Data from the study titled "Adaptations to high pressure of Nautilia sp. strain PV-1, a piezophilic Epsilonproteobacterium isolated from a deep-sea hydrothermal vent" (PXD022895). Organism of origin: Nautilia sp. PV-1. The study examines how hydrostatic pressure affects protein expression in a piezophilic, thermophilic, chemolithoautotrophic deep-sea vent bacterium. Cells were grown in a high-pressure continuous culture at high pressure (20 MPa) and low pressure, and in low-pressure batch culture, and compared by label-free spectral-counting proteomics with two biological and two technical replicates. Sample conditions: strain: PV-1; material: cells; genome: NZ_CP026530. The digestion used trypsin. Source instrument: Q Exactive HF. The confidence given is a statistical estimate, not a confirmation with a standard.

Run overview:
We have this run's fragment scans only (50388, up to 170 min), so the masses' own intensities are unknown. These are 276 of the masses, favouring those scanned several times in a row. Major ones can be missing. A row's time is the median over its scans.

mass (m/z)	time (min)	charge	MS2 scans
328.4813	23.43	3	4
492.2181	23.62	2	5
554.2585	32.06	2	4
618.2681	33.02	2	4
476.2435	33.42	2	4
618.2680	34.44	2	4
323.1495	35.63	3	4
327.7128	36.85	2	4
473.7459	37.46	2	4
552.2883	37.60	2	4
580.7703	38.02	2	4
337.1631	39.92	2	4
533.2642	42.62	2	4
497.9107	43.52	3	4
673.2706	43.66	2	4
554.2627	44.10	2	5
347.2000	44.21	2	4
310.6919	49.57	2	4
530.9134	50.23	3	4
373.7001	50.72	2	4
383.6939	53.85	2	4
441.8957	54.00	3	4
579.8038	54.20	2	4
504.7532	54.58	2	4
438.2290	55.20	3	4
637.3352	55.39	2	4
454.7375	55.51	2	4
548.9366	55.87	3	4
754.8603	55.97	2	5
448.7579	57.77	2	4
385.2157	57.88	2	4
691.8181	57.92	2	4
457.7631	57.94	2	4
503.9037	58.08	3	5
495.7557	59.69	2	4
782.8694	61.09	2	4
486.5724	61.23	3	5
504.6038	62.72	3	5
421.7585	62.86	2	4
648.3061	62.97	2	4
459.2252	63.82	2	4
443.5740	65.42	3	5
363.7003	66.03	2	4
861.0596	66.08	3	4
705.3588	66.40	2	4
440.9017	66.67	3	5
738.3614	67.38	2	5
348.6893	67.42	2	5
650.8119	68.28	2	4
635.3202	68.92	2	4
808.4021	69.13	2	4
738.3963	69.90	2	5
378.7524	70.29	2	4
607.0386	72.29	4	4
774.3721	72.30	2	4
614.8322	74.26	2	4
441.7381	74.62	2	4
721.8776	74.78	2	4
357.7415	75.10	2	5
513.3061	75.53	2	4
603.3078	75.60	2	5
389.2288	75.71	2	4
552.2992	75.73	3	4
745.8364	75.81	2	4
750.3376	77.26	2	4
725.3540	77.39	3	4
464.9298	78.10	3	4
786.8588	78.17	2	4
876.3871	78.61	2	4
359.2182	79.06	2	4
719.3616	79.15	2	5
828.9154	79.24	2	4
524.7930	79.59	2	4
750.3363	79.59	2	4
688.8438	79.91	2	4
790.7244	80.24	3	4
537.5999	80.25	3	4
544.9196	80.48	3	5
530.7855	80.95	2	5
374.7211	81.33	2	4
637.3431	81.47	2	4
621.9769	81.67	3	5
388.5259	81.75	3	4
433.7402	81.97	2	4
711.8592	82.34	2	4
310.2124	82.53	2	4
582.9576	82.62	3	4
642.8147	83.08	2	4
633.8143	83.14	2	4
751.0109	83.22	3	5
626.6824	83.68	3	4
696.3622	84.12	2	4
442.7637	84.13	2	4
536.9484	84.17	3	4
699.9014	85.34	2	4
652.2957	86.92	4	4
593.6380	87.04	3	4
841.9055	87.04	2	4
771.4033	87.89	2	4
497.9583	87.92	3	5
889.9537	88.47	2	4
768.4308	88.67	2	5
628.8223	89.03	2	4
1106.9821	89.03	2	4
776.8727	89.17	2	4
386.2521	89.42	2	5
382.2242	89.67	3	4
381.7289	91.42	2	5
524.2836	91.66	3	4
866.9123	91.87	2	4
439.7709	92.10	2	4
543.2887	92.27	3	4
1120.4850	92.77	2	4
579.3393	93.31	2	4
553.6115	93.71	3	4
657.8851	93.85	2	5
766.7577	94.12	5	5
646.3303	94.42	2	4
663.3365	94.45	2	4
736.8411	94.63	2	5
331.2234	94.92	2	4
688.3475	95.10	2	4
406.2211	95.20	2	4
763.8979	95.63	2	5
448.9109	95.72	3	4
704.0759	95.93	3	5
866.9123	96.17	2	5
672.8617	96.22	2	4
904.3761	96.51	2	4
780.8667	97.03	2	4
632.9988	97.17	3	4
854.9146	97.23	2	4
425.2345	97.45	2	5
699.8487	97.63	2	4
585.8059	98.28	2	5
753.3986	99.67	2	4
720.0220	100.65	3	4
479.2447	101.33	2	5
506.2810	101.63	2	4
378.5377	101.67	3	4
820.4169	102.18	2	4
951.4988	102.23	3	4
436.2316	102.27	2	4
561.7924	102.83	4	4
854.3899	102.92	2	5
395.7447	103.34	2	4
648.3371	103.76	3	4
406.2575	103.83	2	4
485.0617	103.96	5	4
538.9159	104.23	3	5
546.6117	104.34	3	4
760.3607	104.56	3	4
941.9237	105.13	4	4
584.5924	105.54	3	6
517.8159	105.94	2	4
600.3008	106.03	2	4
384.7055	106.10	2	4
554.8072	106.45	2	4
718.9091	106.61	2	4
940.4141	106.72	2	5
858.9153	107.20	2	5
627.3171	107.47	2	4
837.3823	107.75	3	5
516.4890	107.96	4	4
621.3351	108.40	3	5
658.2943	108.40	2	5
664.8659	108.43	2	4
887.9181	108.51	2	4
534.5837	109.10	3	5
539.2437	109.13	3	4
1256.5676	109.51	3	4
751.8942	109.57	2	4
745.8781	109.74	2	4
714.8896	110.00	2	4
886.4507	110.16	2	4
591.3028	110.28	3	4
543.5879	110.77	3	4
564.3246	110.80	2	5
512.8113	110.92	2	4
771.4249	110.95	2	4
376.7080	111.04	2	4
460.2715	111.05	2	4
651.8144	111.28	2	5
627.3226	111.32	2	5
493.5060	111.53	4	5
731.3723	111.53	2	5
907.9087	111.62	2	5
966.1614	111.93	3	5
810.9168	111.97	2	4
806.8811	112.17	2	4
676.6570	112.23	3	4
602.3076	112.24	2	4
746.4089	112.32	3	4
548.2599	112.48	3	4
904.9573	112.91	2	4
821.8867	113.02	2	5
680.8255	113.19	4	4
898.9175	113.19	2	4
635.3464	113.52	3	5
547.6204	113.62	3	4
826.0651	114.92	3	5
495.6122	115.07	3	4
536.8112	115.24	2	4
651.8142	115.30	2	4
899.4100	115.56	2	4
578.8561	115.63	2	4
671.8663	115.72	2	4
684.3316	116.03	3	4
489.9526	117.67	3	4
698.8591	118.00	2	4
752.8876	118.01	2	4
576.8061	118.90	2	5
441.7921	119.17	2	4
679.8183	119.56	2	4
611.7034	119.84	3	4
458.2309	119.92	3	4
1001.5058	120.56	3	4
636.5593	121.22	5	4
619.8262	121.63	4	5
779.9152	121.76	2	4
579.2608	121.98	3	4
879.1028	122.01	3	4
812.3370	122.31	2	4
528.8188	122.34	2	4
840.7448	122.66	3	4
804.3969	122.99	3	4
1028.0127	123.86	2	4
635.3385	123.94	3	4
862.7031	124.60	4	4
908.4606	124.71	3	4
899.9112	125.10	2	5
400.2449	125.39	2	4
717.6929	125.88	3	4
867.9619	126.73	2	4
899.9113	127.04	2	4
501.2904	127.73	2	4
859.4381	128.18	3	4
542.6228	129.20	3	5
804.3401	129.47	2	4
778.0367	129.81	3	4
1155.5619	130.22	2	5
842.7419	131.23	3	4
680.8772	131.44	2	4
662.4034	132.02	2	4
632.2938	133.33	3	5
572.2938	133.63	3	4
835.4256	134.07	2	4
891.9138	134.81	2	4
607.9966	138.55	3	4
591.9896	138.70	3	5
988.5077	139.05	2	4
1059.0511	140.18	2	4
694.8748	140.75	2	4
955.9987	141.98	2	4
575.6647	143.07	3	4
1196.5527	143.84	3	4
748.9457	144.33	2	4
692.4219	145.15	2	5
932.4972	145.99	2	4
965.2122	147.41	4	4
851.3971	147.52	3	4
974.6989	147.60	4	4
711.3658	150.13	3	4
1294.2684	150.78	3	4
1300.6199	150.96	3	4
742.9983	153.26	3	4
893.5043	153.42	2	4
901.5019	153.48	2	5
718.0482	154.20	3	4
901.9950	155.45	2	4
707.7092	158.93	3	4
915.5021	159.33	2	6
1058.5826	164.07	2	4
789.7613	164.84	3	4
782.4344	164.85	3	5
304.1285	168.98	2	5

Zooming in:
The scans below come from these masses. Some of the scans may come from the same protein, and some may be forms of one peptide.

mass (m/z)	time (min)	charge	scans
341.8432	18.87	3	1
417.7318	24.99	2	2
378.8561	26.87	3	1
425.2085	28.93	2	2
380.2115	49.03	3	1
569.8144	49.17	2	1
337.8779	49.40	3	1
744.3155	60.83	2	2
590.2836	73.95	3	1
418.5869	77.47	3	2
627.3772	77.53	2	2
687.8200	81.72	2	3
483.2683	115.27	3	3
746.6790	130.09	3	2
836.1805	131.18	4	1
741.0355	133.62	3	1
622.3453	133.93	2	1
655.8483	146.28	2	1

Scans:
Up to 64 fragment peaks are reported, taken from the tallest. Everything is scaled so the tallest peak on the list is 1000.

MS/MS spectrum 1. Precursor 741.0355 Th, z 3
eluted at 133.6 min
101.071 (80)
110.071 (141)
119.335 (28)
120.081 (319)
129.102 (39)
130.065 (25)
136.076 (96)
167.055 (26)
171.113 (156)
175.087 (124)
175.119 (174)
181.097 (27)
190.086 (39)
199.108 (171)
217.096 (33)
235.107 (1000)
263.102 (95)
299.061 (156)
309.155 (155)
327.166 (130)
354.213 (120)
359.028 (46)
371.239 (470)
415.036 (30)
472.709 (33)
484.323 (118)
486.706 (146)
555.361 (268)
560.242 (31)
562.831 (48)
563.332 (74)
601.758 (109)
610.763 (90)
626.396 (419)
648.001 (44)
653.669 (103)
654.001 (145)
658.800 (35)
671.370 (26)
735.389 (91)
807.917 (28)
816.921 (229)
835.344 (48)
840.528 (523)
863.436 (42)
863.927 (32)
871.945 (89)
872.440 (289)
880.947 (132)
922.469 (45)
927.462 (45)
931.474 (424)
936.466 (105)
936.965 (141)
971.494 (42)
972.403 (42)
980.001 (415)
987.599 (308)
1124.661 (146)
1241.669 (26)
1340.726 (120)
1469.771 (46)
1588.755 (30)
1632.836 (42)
Marked peaks: 175.12 (y(1)+), 371.24 (y(3)+), 484.32 (y(4)+), 555.36 (y(5)+), 626.40 (y(6)+), 840.53 (y(8)+), 987.60 (y(9)+), 1124.66 (y(10)+), 562.83 (y(10)++), 1340.73 (y(12)+), 1469.77 (y(13)+), 735.39 (y(13)++), 1632.84 (y(14)+), 816.92 (y(14)++), 880.95 (y(15)++), 931.47 (y(16)++), 980.00 (y(17)++), 653.67 (y(17)+++), 263.10 (b(2)+), 354.21 (y(3)-NH3+), 807.92 (y(14)-H2O++), 871.95 (y(15)-H2O++), 872.44 (y(15)-NH3++), 922.47 (y(16)-H2O++), 971.49 (y(17)-NH3++), 235.11 (a(2)+), 171.11 (int. PT-CO), 181.10 (int. PT-H2O), 199.11 (int. PT), 309.16 (int. PTQ-H2O), 327.17 (int. PTQ), 101.07 (imm Q), 110.07 (imm H), 120.08 (imm F), 136.08 (imm Y), 654.00 (y(17)+++ isotope)
Leading candidate: DFPTQYETDHFTLAAIPVR [almost certain, 99%]
From: Porphobilinogen deaminase (hemC, B9L8M3, Nautilia profundicola)

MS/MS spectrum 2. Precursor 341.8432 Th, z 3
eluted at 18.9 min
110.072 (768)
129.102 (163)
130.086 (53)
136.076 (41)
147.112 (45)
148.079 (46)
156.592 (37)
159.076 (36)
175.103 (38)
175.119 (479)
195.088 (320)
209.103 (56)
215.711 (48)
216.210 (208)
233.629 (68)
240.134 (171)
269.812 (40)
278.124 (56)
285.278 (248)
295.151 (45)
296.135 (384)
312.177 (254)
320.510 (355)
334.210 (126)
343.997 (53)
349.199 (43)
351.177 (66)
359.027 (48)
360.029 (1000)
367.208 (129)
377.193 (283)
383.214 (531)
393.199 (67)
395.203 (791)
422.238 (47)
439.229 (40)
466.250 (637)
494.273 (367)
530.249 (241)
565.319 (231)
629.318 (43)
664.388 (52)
Marked peaks: 175.12 (y(1)+), 312.18 (y(2)+), 156.59 (y(2)++), 383.21 (y(3)+), 530.25 (y(4)+), 629.32 (y(5)+), 195.09 (b(2)+), 296.14 (b(3)+), 395.20 (b(4)+), 494.27 (b(5)+), 295.15 (y(2)-NH3+), 148.08 (y(2)-NH3++), 466.25 (y(4)-CH4SO+), 565.32 (y(5)-CH4SO+), 664.39 (y(6)-CH4SO+), 278.12 (b(3)-H2O+), 377.19 (b(4)-H2O+), 367.21 (a(4)+), 320.51 (prec-CH4SO+++), 159.08 (int. GT), 209.10 (int. AH), 110.07 (imm H)
Leading candidate: HGTVVM(+15.99)AHR [almost certain, 99%]
From: Hydrogenase expression/formation protein HypE (hypE, B9L935, Nautilia profundicola)

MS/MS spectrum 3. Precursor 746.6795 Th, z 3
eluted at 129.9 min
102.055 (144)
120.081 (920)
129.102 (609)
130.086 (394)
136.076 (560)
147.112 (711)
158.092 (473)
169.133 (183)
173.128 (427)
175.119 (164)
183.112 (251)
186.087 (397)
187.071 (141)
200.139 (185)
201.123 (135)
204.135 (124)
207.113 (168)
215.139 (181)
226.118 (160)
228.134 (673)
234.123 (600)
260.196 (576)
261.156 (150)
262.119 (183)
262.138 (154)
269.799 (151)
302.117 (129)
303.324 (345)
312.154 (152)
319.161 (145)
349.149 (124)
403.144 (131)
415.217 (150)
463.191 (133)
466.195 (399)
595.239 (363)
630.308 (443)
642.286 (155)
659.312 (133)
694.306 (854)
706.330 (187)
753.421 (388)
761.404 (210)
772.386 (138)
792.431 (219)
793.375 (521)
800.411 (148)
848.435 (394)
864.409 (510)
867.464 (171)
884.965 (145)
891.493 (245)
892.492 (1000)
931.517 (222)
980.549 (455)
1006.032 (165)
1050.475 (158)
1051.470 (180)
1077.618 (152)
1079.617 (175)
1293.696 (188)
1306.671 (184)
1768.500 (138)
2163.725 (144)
Marked peaks: 147.11 (y(1)+), 204.14 (y(2)+), 319.16 (y(3)+), 466.20 (y(4)+), 595.24 (y(5)+), 694.31 (y(6)+), 793.38 (y(7)+), 864.41 (y(8)+), 1050.48 (y(10)+), 262.12 (b(2)+), 349.15 (b(3)+), 463.19 (b(4)+), 659.31 (b(6)+), 129.10 (y(1)-H2O+), 130.09 (y(1)-NH3+), 630.31 (y(6)-CH4SO+), 800.41 (y(8)-CH4SO+), 642.29 (b(6)-NH3+), 234.12 (a(2)+), 403.14 (int. SAED), 102.06 (imm E), 120.08 (imm F), 1051.47 (y(10)+ isotope)
Leading candidate: NFSNPVLESAEDAAVVEM(+15.99)N(+0.98)GK [almost certain, 99%]
From: Hydrogenase expression/formation protein HypE (hypE, B9L935, Nautilia profundicola)

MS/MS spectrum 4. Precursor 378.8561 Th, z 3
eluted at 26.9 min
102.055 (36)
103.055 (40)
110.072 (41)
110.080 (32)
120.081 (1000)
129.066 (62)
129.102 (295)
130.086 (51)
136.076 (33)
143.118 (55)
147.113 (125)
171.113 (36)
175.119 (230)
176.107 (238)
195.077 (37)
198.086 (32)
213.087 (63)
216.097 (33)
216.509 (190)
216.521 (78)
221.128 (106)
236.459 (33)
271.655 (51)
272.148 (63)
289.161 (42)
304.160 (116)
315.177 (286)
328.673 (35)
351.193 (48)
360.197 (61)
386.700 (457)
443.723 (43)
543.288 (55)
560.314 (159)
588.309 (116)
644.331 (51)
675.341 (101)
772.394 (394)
Marked peaks: 175.12 (y(1)+), 304.16 (y(2)+), 560.31 (y(4)+), 675.34 (y(5)+), 772.39 (y(6)+), 386.70 (y(6)++), 443.72 (y(7)++), 543.29 (y(4)-NH3+), 271.66 (y(4)-H2O++), 272.15 (y(4)-NH3++), 221.13 (a(2)+), 198.09 (int. TN-H2O), 213.09 (int. PD), 216.10 (int. TN), 102.06 (imm E), 120.08 (imm F)
Leading candidate: FTNPDQKER [almost certain, 99%]
From: CoB--CoM heterodisulfide reductase subunit B (NAMH_1123, B9LA62, Nautilia profundicola)

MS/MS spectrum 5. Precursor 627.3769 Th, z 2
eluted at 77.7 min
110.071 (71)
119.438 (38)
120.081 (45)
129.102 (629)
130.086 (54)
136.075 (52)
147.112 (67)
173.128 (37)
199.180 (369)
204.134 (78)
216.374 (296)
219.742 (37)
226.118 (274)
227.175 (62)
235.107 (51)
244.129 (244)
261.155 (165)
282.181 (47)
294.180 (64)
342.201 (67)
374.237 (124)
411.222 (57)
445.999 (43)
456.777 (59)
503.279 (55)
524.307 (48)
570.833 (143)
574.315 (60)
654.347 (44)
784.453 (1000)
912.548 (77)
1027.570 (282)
Marked peaks: 147.11 (y(1)+), 204.13 (y(2)+), 261.16 (y(3)+), 374.24 (y(4)+), 503.28 (y(5)+), 574.32 (y(6)+), 784.45 (y(8)+), 912.55 (y(9)+), 456.78 (y(9)++), 1027.57 (y(10)+), 570.83 (y(11)++), 227.18 (b(2)+), 342.20 (b(3)+), 129.10 (y(1)-H2O+), 130.09 (y(1)-NH3+), 244.13 (y(3)-NH3+), 199.18 (a(2)+), 282.18 (int. PLA), 411.22 (int. PLAE), 524.31 (int. PLAEI)
Leading candidate: ILDKPLAEIGGK [almost certain, 99%]
From: Porphobilinogen deaminase (hemC, B9L8M3, Nautilia profundicola)

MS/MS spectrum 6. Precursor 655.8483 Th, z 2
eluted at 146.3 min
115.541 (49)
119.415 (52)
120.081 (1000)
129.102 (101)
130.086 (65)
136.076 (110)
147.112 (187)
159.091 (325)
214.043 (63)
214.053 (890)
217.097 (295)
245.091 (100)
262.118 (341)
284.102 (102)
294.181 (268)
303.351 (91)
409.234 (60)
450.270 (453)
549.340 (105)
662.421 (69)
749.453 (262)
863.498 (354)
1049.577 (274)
Marked peaks: 147.11 (y(1)+), 294.18 (y(2)+), 450.27 (y(4)+), 549.34 (y(5)+), 662.42 (y(6)+), 749.45 (y(7)+), 863.50 (y(8)+), 1049.58 (y(9)+), 262.12 (b(2)+), 129.10 (y(1)-H2O+), 130.09 (y(1)-NH3+), 245.09 (b(2)-NH3+), 120.08 (imm F), 159.09 (imm W)
Leading candidate: FNWNSLVGVFK [almost certain, 99%]
From: Uncharacterized protein (NAMH_0727, B9L923, Nautilia profundicola)

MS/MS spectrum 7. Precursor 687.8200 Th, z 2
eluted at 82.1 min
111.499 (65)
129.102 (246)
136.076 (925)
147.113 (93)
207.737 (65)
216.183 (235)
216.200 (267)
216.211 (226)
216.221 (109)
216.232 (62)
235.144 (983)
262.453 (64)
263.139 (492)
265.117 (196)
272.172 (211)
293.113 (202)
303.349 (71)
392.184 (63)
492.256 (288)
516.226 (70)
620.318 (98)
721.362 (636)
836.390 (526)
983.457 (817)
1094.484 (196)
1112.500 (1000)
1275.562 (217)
Marked peaks: 272.17 (y(2)+), 492.26 (y(4)+), 620.32 (y(5)+), 721.36 (y(6)+), 836.39 (y(7)+), 983.46 (y(8)+), 1112.50 (y(9)+), 1275.56 (y(10)+), 263.14 (b(2)+), 392.18 (b(3)+), 1094.48 (y(9)-H2O+), 235.14 (a(2)+), 265.12 (int. YE-CO), 293.11 (int. YE), 136.08 (imm Y)
Leading candidate: VYEFDTQGYPR [almost certain, 99%]
From: Uncharacterized protein (NAMH_0727, B9L923, Nautilia profundicola)

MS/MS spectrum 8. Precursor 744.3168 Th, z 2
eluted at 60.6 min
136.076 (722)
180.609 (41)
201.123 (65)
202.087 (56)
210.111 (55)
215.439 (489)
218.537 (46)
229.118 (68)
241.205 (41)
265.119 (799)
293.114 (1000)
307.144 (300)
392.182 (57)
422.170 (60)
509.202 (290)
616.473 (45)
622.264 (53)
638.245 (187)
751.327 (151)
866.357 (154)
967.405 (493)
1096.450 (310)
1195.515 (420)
Marked peaks: 307.14 (y(2)+), 422.17 (y(3)+), 509.20 (y(4)+), 638.25 (y(5)+), 751.33 (y(6)+), 866.36 (y(7)+), 967.41 (y(8)+), 1096.45 (y(9)+), 1195.52 (y(10)+), 293.11 (b(2)+), 392.18 (b(3)+), 265.12 (a(2)+), 201.12 (int. EV-CO), 229.12 (int. EV), 136.08 (imm Y)
Leading candidate: YEVETDIESDC(+57.02)K [almost certain, 99%]
From: Hydrogenase expression/formation protein HypE (hypE, B9L935, Nautilia profundicola)

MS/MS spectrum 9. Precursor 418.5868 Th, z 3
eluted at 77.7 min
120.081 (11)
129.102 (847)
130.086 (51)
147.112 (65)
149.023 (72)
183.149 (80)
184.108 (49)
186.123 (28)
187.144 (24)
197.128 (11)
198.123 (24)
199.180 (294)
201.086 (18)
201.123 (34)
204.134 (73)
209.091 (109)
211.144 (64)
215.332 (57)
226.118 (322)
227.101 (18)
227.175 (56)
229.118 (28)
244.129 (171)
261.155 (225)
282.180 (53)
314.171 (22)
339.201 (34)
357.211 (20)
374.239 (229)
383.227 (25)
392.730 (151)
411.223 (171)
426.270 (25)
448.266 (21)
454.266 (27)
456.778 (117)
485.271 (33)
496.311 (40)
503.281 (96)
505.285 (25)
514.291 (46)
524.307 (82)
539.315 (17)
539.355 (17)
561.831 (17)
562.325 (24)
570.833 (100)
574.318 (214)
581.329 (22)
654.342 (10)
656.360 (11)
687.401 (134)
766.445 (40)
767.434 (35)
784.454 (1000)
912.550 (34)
Same neutral mass as scan 5, at another charge and at about the same time. The peaks in common include that scan's y(3)+, y(4)+, y(5)+, y(6)+, y(8)+, y(9)+, y(9)++ and y(11)++.
Marked peaks: 147.11 (y(1)+), 204.13 (y(2)+), 261.16 (y(3)+), 374.24 (y(4)+), 503.28 (y(5)+), 574.32 (y(6)+), 687.40 (y(7)+), 784.45 (y(8)+), 392.73 (y(8)++), 912.55 (y(9)+), 456.78 (y(9)++), 514.29 (y(10)++), 570.83 (y(11)++), 227.18 (b(2)+), 129.10 (y(1)-H2O+), 130.09 (y(1)-NH3+), 186.12 (y(2)-H2O+), 244.13 (y(3)-NH3+), 357.21 (y(4)-NH3+), 485.27 (y(5)-H2O+), 766.45 (y(8)-H2O+), 767.43 (y(8)-NH3+), 448.27 (y(9)-NH3++), 505.29 (y(10)-H2O++), 561.83 (y(11)-H2O++), 562.33 (y(11)-NH3++), 199.18 (a(2)+), 183.15 (int. PL-CO), 201.09 (int. AE), 201.12 (int. LD-CO), 211.14 (int. PL), 229.12 (int. LD), 282.18 (int. PLA), 314.17 (int. LAE), 411.22 (int. PLAE), 454.27 (int. LDKP), 524.31 (int. PLAEI), 581.33 (int. PLAEIG)
Leading candidate: ILDKPLAEIGGK [almost certain, 99%]
From: Porphobilinogen deaminase (hemC, B9L8M3, Nautilia profundicola)

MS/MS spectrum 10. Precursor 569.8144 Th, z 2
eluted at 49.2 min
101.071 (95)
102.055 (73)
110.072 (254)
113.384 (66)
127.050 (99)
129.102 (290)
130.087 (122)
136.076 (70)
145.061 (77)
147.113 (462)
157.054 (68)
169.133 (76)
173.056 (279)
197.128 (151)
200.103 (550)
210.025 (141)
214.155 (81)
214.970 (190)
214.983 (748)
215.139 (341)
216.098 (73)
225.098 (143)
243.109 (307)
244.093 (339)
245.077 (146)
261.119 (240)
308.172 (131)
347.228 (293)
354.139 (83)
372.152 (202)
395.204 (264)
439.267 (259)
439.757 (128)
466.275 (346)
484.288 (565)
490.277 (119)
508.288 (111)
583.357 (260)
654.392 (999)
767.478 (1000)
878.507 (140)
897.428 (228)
Marked peaks: 147.11 (y(1)+), 347.23 (y(3)+), 484.29 (y(4)+), 583.36 (y(5)+), 654.39 (y(6)+), 767.48 (y(7)+), 173.06 (b(2)+), 244.09 (b(3)+), 372.15 (b(4)+), 129.10 (y(1)-H2O+), 130.09 (y(1)-NH3+), 466.28 (y(4)-H2O+), 878.51 (y(8)-NH3+), 439.27 (y(8)-H2O++), 439.76 (y(8)-NH3++), 354.14 (b(4)-H2O+), 145.06 (a(2)+), 216.10 (a(3)+), 200.10 (int. AQ), 225.10 (int. HS), 308.17 (int. AVH), 395.20 (int. AVHS), 101.07 (imm Q), 110.07 (imm H)
Leading candidate: GDAQIAVHSLK [almost certain, 99%]
From: Porphobilinogen deaminase (hemC, B9L8M3, Nautilia profundicola)

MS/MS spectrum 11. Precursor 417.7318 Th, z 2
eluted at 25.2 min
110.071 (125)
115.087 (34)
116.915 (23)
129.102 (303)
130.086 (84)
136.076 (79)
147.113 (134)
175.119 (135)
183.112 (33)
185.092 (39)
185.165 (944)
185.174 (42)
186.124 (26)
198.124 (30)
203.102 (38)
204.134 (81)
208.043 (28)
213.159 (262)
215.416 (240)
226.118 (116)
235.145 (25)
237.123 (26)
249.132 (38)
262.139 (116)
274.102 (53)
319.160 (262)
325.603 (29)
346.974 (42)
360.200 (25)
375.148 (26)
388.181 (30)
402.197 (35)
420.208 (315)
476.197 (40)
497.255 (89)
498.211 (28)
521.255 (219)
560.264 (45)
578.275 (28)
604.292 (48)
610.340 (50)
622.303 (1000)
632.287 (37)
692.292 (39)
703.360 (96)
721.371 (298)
Marked peaks: 147.11 (y(1)+), 262.14 (y(2)+), 319.16 (y(3)+), 420.21 (y(4)+), 521.26 (y(5)+), 622.30 (y(6)+), 721.37 (y(7)+), 213.16 (b(2)+), 129.10 (y(1)-H2O+), 130.09 (y(1)-NH3+), 402.20 (y(4)-H2O+), 604.29 (y(6)-H2O+), 703.36 (y(7)-H2O+), 185.17 (a(2)+), 185.09 (int. TT-H2O), 203.10 (int. TT), 274.10 (int. TGD), 375.15 (int. TTGD)
Leading candidate: IVTTTGDK [almost certain, 99%]
From: Porphobilinogen deaminase (hemC, B9L8M3, Nautilia profundicola)

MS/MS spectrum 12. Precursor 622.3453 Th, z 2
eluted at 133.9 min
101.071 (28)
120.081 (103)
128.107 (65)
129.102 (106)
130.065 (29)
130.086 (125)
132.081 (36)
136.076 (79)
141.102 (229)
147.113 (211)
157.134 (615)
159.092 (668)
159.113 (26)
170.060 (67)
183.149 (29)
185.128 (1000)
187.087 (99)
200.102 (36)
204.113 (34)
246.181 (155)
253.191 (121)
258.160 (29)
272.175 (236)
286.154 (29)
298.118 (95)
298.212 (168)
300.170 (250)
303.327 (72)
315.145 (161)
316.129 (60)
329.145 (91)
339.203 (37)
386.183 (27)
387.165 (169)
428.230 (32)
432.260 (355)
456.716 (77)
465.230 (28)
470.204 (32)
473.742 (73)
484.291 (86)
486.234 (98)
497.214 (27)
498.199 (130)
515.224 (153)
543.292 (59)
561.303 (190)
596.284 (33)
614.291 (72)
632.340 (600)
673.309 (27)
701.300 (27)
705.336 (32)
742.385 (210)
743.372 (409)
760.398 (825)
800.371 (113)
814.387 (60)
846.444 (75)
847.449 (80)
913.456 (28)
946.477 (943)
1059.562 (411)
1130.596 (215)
Marked peaks: 147.11 (y(1)+), 246.18 (y(2)+), 432.26 (y(3)+), 561.30 (y(4)+), 632.34 (y(5)+), 760.40 (y(6)+), 946.48 (y(7)+), 473.74 (y(7)++), 1059.56 (y(8)+), 1130.60 (y(9)+), 185.13 (b(2)+), 298.21 (b(3)+), 484.29 (b(4)+), 129.10 (y(1)-H2O+), 130.09 (y(1)-NH3+), 543.29 (y(4)-H2O+), 742.39 (y(6)-H2O+), 743.37 (y(6)-NH3+), 465.23 (y(7)-NH3++), 157.13 (a(2)+), 200.10 (int. QA), 258.16 (int. WV-CO), 272.18 (int. LW-CO), 286.15 (int. WV), 298.12 (int. EW-H2O), 300.17 (int. LW), 315.15 (int. WQ), 316.13 (int. EW), 329.15 (int. QAE), 386.18 (int. WQA), 387.17 (int. AEW), 428.23 (int. LWQ), 486.23 (int. AEWV), 515.22 (int. WQAE), 101.07 (imm Q), 159.09 (imm W)
Leading candidate: LALWQAEWVK [almost certain, 99%]
From: Porphobilinogen deaminase (hemC, B9L8M3, Nautilia profundicola)

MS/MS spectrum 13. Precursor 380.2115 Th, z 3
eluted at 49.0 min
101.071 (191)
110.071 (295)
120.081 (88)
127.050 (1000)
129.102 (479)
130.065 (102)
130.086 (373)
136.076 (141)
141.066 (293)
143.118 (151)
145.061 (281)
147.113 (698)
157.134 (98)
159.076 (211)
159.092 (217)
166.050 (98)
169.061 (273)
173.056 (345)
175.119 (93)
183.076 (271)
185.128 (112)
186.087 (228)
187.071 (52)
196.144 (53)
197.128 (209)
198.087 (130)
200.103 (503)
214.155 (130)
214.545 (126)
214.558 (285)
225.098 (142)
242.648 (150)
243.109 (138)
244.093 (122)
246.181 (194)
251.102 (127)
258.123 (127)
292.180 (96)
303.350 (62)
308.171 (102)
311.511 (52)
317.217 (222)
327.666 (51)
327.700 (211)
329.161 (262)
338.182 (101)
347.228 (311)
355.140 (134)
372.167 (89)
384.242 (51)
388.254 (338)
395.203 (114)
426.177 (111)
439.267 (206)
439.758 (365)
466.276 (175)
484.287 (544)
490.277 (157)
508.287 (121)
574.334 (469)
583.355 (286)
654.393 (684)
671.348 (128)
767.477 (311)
The same neutral mass as scan 10, at another charge and at about the same time. Recurring here: that scan's b(2)+, b(3)+, y(1)+, y(3)+, y(4)+, y(5)+, y(6)+ and y(7)+.
Marked peaks: 147.11 (y(1)+), 347.23 (y(3)+), 484.29 (y(4)+), 242.65 (y(4)++), 583.36 (y(5)+), 292.18 (y(5)++), 654.39 (y(6)+), 327.70 (y(6)++), 767.48 (y(7)+), 384.24 (y(7)++), 173.06 (b(2)+), 244.09 (b(3)+), 129.10 (y(1)-H2O+), 130.09 (y(1)-NH3+), 466.28 (y(4)-H2O+), 439.27 (y(8)-H2O++), 439.76 (y(8)-NH3++), 145.06 (a(2)+), 308.17 (int. AVH), 338.18 (int. HSL), 395.20 (int. AVHS), 101.07 (imm Q), 110.07 (imm H)
Leading candidate: GDAQIAVHSLK [almost certain, 99%]
From: Porphobilinogen deaminase (hemC, B9L8M3, Nautilia profundicola)

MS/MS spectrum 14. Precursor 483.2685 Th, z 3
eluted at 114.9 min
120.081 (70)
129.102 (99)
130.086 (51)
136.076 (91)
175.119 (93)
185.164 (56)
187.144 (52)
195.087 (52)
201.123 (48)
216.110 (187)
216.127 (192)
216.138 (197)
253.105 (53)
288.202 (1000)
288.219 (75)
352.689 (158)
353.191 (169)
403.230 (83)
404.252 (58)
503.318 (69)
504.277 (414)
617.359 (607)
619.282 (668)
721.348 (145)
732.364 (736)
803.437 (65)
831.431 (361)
Marked peaks: 175.12 (y(1)+), 288.20 (y(2)+), 403.23 (y(3)+), 504.28 (y(4)+), 617.36 (y(5)+), 619.28 (b(5)+), 732.36 (b(6)+), 831.43 (b(7)+), 803.44 (a(7)+), 120.08 (imm F)
Leading candidate: AFRD(+14.02)DLVITDLR [less likely, 35%]; else AFRDD(+14.02)LVITDLR [less likely, 35%]; else AFR(+14.02)DDLVITDLR [less likely, 20%]
These differ only in where the modification sits.
From: Porphobilinogen deaminase (hemC, B9L8M3, Nautilia profundicola)

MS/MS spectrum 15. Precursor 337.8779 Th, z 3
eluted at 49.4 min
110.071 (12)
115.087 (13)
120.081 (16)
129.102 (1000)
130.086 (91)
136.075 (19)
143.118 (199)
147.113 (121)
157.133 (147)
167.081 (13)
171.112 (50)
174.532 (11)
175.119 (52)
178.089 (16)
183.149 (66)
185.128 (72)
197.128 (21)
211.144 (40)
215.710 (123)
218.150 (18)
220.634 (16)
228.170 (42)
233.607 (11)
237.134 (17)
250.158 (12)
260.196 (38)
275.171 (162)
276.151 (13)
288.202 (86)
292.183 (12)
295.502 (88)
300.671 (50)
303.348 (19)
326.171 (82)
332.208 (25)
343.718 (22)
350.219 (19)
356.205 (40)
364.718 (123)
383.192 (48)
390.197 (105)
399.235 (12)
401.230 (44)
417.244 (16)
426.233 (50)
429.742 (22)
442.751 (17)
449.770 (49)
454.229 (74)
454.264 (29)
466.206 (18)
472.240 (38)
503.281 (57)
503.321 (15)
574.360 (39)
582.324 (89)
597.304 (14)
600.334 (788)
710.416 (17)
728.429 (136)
Marked peaks: 147.11 (y(1)+), 218.15 (y(2)+), 275.17 (y(3)+), 390.20 (y(4)+), 503.28 (y(5)+), 600.33 (y(6)+), 300.67 (y(6)++), 728.43 (y(7)+), 364.72 (y(7)++), 449.77 (y(9)++), 185.13 (b(2)+), 129.10 (y(1)-H2O+), 130.09 (y(1)-NH3+), 582.32 (y(6)-H2O+), 710.42 (y(7)-H2O+), 356.21 (y(7)-NH3++), 157.13 (a(2)+), 143.12 (int. AV-CO), 171.11 (int. AV), 183.15 (int. PL-CO), 211.14 (int. PL), 228.17 (int. VK), 326.17 (int. PLD), 383.19 (int. PLDG), 454.23 (int. PLDGA), 454.26 (int. KPLD)
Leading candidate: LAVKPLDGAK [almost certain, 99%]
From: CoB--CoM heterodisulfide reductase subunit B (NAMH_1123, B9LA62, Nautilia profundicola)

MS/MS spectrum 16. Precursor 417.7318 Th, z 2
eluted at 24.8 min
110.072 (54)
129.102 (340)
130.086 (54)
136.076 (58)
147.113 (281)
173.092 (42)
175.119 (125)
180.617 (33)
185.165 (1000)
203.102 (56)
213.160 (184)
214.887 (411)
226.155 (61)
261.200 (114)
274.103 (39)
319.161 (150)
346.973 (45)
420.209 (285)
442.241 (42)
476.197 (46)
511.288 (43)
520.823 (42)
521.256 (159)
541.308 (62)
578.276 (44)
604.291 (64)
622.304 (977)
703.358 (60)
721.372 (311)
Same precursor as scan 11 and at about the same time. Recurring here: scan 11's b(2)+, y(1)+, y(3)+, y(4)+, y(5)+, y(6)+ and y(7)+.
Marked peaks: 147.11 (y(1)+), 319.16 (y(3)+), 420.21 (y(4)+), 521.26 (y(5)+), 622.30 (y(6)+), 721.37 (y(7)+), 213.16 (b(2)+), 129.10 (y(1)-H2O+), 130.09 (y(1)-NH3+), 604.29 (y(6)-H2O+), 703.36 (y(7)-H2O+), 185.17 (a(2)+), 203.10 (int. TT), 274.10 (int. TGD)
Leading candidate: IVTTTGDK [almost certain, 99%]
From: Porphobilinogen deaminase (hemC, B9L8M3, Nautilia profundicola)

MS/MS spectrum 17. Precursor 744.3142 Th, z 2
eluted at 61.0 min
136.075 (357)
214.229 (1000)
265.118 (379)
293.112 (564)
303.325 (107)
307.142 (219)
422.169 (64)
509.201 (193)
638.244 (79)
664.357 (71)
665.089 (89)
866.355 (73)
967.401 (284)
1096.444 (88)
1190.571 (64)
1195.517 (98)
The same precursor as scan 8 and at about the same time. Shared peaks include scan 8's y(2)+, y(3)+, y(4)+, y(5)+, y(7)+, y(8)+, y(9)+ and y(10)+.
Marked peaks: 307.14 (y(2)+), 422.17 (y(3)+), 509.20 (y(4)+), 638.24 (y(5)+), 866.36 (y(7)+), 967.40 (y(8)+), 1096.44 (y(9)+), 1195.52 (y(10)+), 293.11 (b(2)+), 265.12 (a(2)+), 136.08 (imm Y)
Leading candidate: YEVETDIESDC(+57.02)K [almost certain, 99%]
From: Hydrogenase expression/formation protein HypE (hypE, B9L935, Nautilia profundicola)

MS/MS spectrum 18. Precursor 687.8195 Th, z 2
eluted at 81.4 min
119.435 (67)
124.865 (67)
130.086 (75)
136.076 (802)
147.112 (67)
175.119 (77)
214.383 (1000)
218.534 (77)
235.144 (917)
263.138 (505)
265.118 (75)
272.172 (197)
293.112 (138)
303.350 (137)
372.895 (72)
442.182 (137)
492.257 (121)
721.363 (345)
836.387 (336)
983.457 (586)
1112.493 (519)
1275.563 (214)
The same precursor as scan 7. Shared peaks include that scan's b(2)+, y(2)+, y(4)+, y(6)+, y(7)+, y(8)+, y(9)+ and y(10)+.
Marked peaks: 175.12 (y(1)+), 272.17 (y(2)+), 492.26 (y(4)+), 721.36 (y(6)+), 836.39 (y(7)+), 983.46 (y(8)+), 1112.49 (y(9)+), 1275.56 (y(10)+), 263.14 (b(2)+), 235.14 (a(2)+), 265.12 (int. YE-CO), 293.11 (int. YE), 136.08 (imm Y)
Leading candidate: VYEFDTQGYPR [almost certain, 99%]
From: Uncharacterized protein (NAMH_0727, B9L923, Nautilia profundicola)

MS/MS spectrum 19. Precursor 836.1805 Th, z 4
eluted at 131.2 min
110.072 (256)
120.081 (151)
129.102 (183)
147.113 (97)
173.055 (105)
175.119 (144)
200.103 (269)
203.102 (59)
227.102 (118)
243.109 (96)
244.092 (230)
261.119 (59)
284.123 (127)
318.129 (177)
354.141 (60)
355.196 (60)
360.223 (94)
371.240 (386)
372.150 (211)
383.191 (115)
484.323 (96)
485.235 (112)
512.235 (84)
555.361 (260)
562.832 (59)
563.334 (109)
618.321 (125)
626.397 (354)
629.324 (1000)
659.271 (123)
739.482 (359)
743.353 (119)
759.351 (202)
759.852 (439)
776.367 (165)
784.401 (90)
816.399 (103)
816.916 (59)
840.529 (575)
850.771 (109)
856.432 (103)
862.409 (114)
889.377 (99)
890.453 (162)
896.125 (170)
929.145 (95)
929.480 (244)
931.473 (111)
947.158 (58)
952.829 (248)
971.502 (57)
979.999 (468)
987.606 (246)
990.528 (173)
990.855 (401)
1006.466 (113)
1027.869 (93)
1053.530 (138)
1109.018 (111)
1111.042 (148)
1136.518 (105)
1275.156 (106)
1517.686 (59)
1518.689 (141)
Marked peaks: 175.12 (y(1)+), 371.24 (y(3)+), 484.32 (y(4)+), 555.36 (y(5)+), 626.40 (y(6)+), 739.48 (y(7)+), 840.53 (y(8)+), 987.61 (y(9)+), 562.83 (y(10)++), 816.92 (y(14)++), 931.47 (y(16)++), 980.00 (y(17)++), 1053.53 (y(18)++), 1111.04 (y(19)++), 1275.16 (y(22)++), 896.13 (y(23)+++), 929.15 (y(24)+++), 952.83 (y(25)+++), 990.53 (y(26)+++), 173.06 (b(2)+), 244.09 (b(3)+), 372.15 (b(4)+), 485.24 (b(5)+), 618.32 (b(12)++), 1109.02 (b(20)++), 354.14 (b(4)-H2O+), 862.41 (b(9)-NH3+), 200.10 (int. AQ), 110.07 (imm H), 120.08 (imm F), 563.33 (y(10)++ isotope), 929.48 (y(24)+++ isotope), 990.86 (y(26)+++ isotope)
Leading candidate: GDAQIAVHSLKDFPTQYETDHFTLAAIPVR isolated at M+1 [almost certain, 99%]
From: Porphobilinogen deaminase (hemC, B9L8M3, Nautilia profundicola)

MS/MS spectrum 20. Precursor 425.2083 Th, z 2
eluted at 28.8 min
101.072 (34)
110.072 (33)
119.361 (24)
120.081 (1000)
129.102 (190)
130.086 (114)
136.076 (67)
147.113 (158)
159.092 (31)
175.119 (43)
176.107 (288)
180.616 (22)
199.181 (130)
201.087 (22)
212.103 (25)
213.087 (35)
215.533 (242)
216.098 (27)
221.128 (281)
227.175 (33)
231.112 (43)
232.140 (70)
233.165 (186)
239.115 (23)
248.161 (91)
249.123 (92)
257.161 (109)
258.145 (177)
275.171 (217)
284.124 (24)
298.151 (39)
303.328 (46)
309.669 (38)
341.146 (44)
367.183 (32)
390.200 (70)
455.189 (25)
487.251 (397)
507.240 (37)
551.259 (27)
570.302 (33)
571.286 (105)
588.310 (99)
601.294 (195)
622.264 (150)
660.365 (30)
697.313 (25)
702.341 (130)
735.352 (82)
Relative to scan 4, this peptide measures about 285.14 Da lighter. Moved by the same mass: scan 4's y(4)+ to 275.17 (y(2)+ here), y(5)+ to 390.20 (y(3)+ here), y(6)+ to 487.25 (y(4)+ here).
Marked peaks: 147.11 (y(1)+), 275.17 (y(2)+), 390.20 (y(3)+), 487.25 (y(4)+), 601.29 (y(5)+), 702.34 (y(6)+), 249.12 (b(2)+), 129.10 (y(1)-H2O+), 130.09 (y(1)-NH3+), 257.16 (y(2)-H2O+), 258.15 (y(2)-NH3+), 231.11 (b(2)-H2O+), 221.13 (a(2)+), 212.10 (int. NP), 213.09 (int. PD), 216.10 (int. TN), 341.15 (int. PDQ), 455.19 (int. NPDQ), 101.07 (imm Q), 120.08 (imm F)
Leading candidate: FTNPDQK [almost certain, 99%]
From: CoB--CoM heterodisulfide reductase subunit B (NAMH_1123, B9LA62, Nautilia profundicola)

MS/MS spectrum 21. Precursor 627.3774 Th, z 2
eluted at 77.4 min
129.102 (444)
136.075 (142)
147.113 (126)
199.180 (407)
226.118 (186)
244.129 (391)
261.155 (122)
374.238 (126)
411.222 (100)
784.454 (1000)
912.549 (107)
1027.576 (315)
The same precursor as scan 5 and at about the same time. Shared peaks include scan 5's y(1)+, y(3)+, y(4)+, y(8)+, y(9)+ and y(10)+.
Marked peaks: 147.11 (y(1)+), 261.16 (y(3)+), 374.24 (y(4)+), 784.45 (y(8)+), 912.55 (y(9)+), 1027.58 (y(10)+), 129.10 (y(1)-H2O+), 244.13 (y(3)-NH3+), 199.18 (a(2)+), 411.22 (int. PLAE)
Leading candidate: ILDKPLAEIGGK [almost certain, 99%]
From: Porphobilinogen deaminase (hemC, B9L8M3, Nautilia profundicola)

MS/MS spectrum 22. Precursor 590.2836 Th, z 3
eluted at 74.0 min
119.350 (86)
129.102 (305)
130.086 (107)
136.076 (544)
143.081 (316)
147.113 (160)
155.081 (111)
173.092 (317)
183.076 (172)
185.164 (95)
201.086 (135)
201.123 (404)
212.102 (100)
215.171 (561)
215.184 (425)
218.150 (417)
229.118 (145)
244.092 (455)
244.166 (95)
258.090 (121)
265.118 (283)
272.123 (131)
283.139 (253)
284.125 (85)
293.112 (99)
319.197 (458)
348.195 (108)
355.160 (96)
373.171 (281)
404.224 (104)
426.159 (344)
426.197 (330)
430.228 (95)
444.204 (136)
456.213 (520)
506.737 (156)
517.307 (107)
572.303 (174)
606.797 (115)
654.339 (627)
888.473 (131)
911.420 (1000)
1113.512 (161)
Marked peaks: 147.11 (y(1)+), 444.20 (y(3)+), 654.34 (y(5)+), 911.42 (y(7)+), 456.21 (y(7)++), 506.74 (y(8)++), 1113.51 (y(9)+), 606.80 (y(10)++), 201.09 (b(2)+), 129.10 (y(1)-H2O+), 130.09 (y(1)-NH3+), 183.08 (b(2)-H2O+), 426.16 (b(5)-H2O+), 173.09 (a(2)+), 244.09 (int. GAD)
Leading candidate: EAGADIVTTPC(+57.02)PLC(+57.02)HK [almost certain, 99%]
From: CoB--CoM heterodisulfide reductase subunit B (NAMH_1123, B9LA62, Nautilia profundicola)

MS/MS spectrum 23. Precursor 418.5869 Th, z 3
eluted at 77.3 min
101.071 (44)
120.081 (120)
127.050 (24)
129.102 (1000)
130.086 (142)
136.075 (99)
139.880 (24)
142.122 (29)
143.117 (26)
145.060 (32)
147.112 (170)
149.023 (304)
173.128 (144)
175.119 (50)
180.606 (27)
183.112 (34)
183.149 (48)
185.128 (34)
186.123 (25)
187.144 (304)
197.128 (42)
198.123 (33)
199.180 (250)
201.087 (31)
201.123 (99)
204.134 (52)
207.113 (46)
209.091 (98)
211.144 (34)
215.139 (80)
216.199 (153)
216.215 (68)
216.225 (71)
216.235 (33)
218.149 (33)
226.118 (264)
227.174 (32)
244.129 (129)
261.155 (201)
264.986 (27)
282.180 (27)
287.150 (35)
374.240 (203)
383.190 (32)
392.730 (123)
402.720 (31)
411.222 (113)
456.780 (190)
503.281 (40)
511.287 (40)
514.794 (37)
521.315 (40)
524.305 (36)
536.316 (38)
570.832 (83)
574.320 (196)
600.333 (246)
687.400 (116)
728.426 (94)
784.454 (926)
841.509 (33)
The same precursor as scan 9 and at about the same time. Recurring here: scan 9's y(4)+, y(5)+, y(6)+, y(7)+, y(8)+, y(8)++, y(9)++ and y(11)++.
Marked peaks: 147.11 (y(1)+), 204.13 (y(2)+), 261.16 (y(3)+), 374.24 (y(4)+), 503.28 (y(5)+), 574.32 (y(6)+), 687.40 (y(7)+), 784.45 (y(8)+), 392.73 (y(8)++), 456.78 (y(9)++), 570.83 (y(11)++), 227.17 (b(2)+), 129.10 (y(1)-H2O+), 130.09 (y(1)-NH3+), 186.12 (y(2)-H2O+), 244.13 (y(3)-NH3+), 199.18 (a(2)+), 282.18 (int. PLA), 411.22 (int. PLAE), 524.31 (int. PLAEI)
Leading candidate: ILDKPLAEIGGK [almost certain, 99%]
From: Porphobilinogen deaminase (hemC, B9L8M3, Nautilia profundicola)

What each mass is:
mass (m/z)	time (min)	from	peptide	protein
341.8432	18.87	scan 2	HGTVVM(+15.99)AHR	hypE
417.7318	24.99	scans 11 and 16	IVTTTGDK	hemC
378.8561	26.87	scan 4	FTNPDQKER	CoB--CoM heterodisulfide reductase subunit B (B9LA62)
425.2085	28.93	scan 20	FTNPDQK	CoB--CoM heterodisulfide reductase subunit B (B9LA62)
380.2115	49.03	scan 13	GDAQIAVHSLK	hemC
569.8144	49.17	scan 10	GDAQIAVHSLK	hemC
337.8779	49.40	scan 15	LAVKPLDGAK	CoB--CoM heterodisulfide reductase subunit B (B9LA62)
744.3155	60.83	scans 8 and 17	YEVETDIESDC(+57.02)K	hypE
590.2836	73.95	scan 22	EAGADIVTTPC(+57.02)PLC(+57.02)HK	CoB--CoM heterodisulfide reductase subunit B (B9LA62)
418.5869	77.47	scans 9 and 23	ILDKPLAEIGGK	hemC
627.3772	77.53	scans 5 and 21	ILDKPLAEIGGK	hemC
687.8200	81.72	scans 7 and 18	VYEFDTQGYPR	Uncharacterized protein (B9L923)
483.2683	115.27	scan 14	AFRD(+14.02)DLVITDLR (site uncertain)	hemC
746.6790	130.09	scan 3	NFSNPVLESAEDAAVVEM(+15.99)N(+0.98)GK	hypE
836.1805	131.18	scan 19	GDAQIAVHSLKDFPTQYETDHFTLAAIPVR isolated at M+1	hemC
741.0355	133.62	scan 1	DFPTQYETDHFTLAAIPVR	hemC
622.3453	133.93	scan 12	LALWQAEWVK	hemC
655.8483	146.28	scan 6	FNWNSLVGVFK	Uncharacterized protein (B9L923)

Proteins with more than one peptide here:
- Scans 1, 5, 9, 10, 11, 12, 13, 14, 16, 19, 21 and 23: 7 peptides of Porphobilinogen deaminase (hemC, B9L8M3, Nautilia profundicola). These scans cover residues 12-21, 35-54, 68-97 and 134-145 of its 291 residues.
- Scans 2, 3, 8 and 17: 3 peptides of Hydrogenase expression/formation protein HypE (hypE, B9L935, Nautilia profundicola). These scans cover residues 25-45 and 171-191 of its 325 residues.
- Scans 4, 15, 20 and 22: 4 peptides of CoB--CoM heterodisulfide reductase subunit B (NAMH_1123, B9LA62, Nautilia profundicola). These scans cover residues 201-235 of its 276 residues.
- Scans 6, 7 and 18: 2 peptides of Uncharacterized protein (NAMH_0727, B9L923, Nautilia profundicola). These scans cover residues 17-27 and 46-56 of its 90 residues.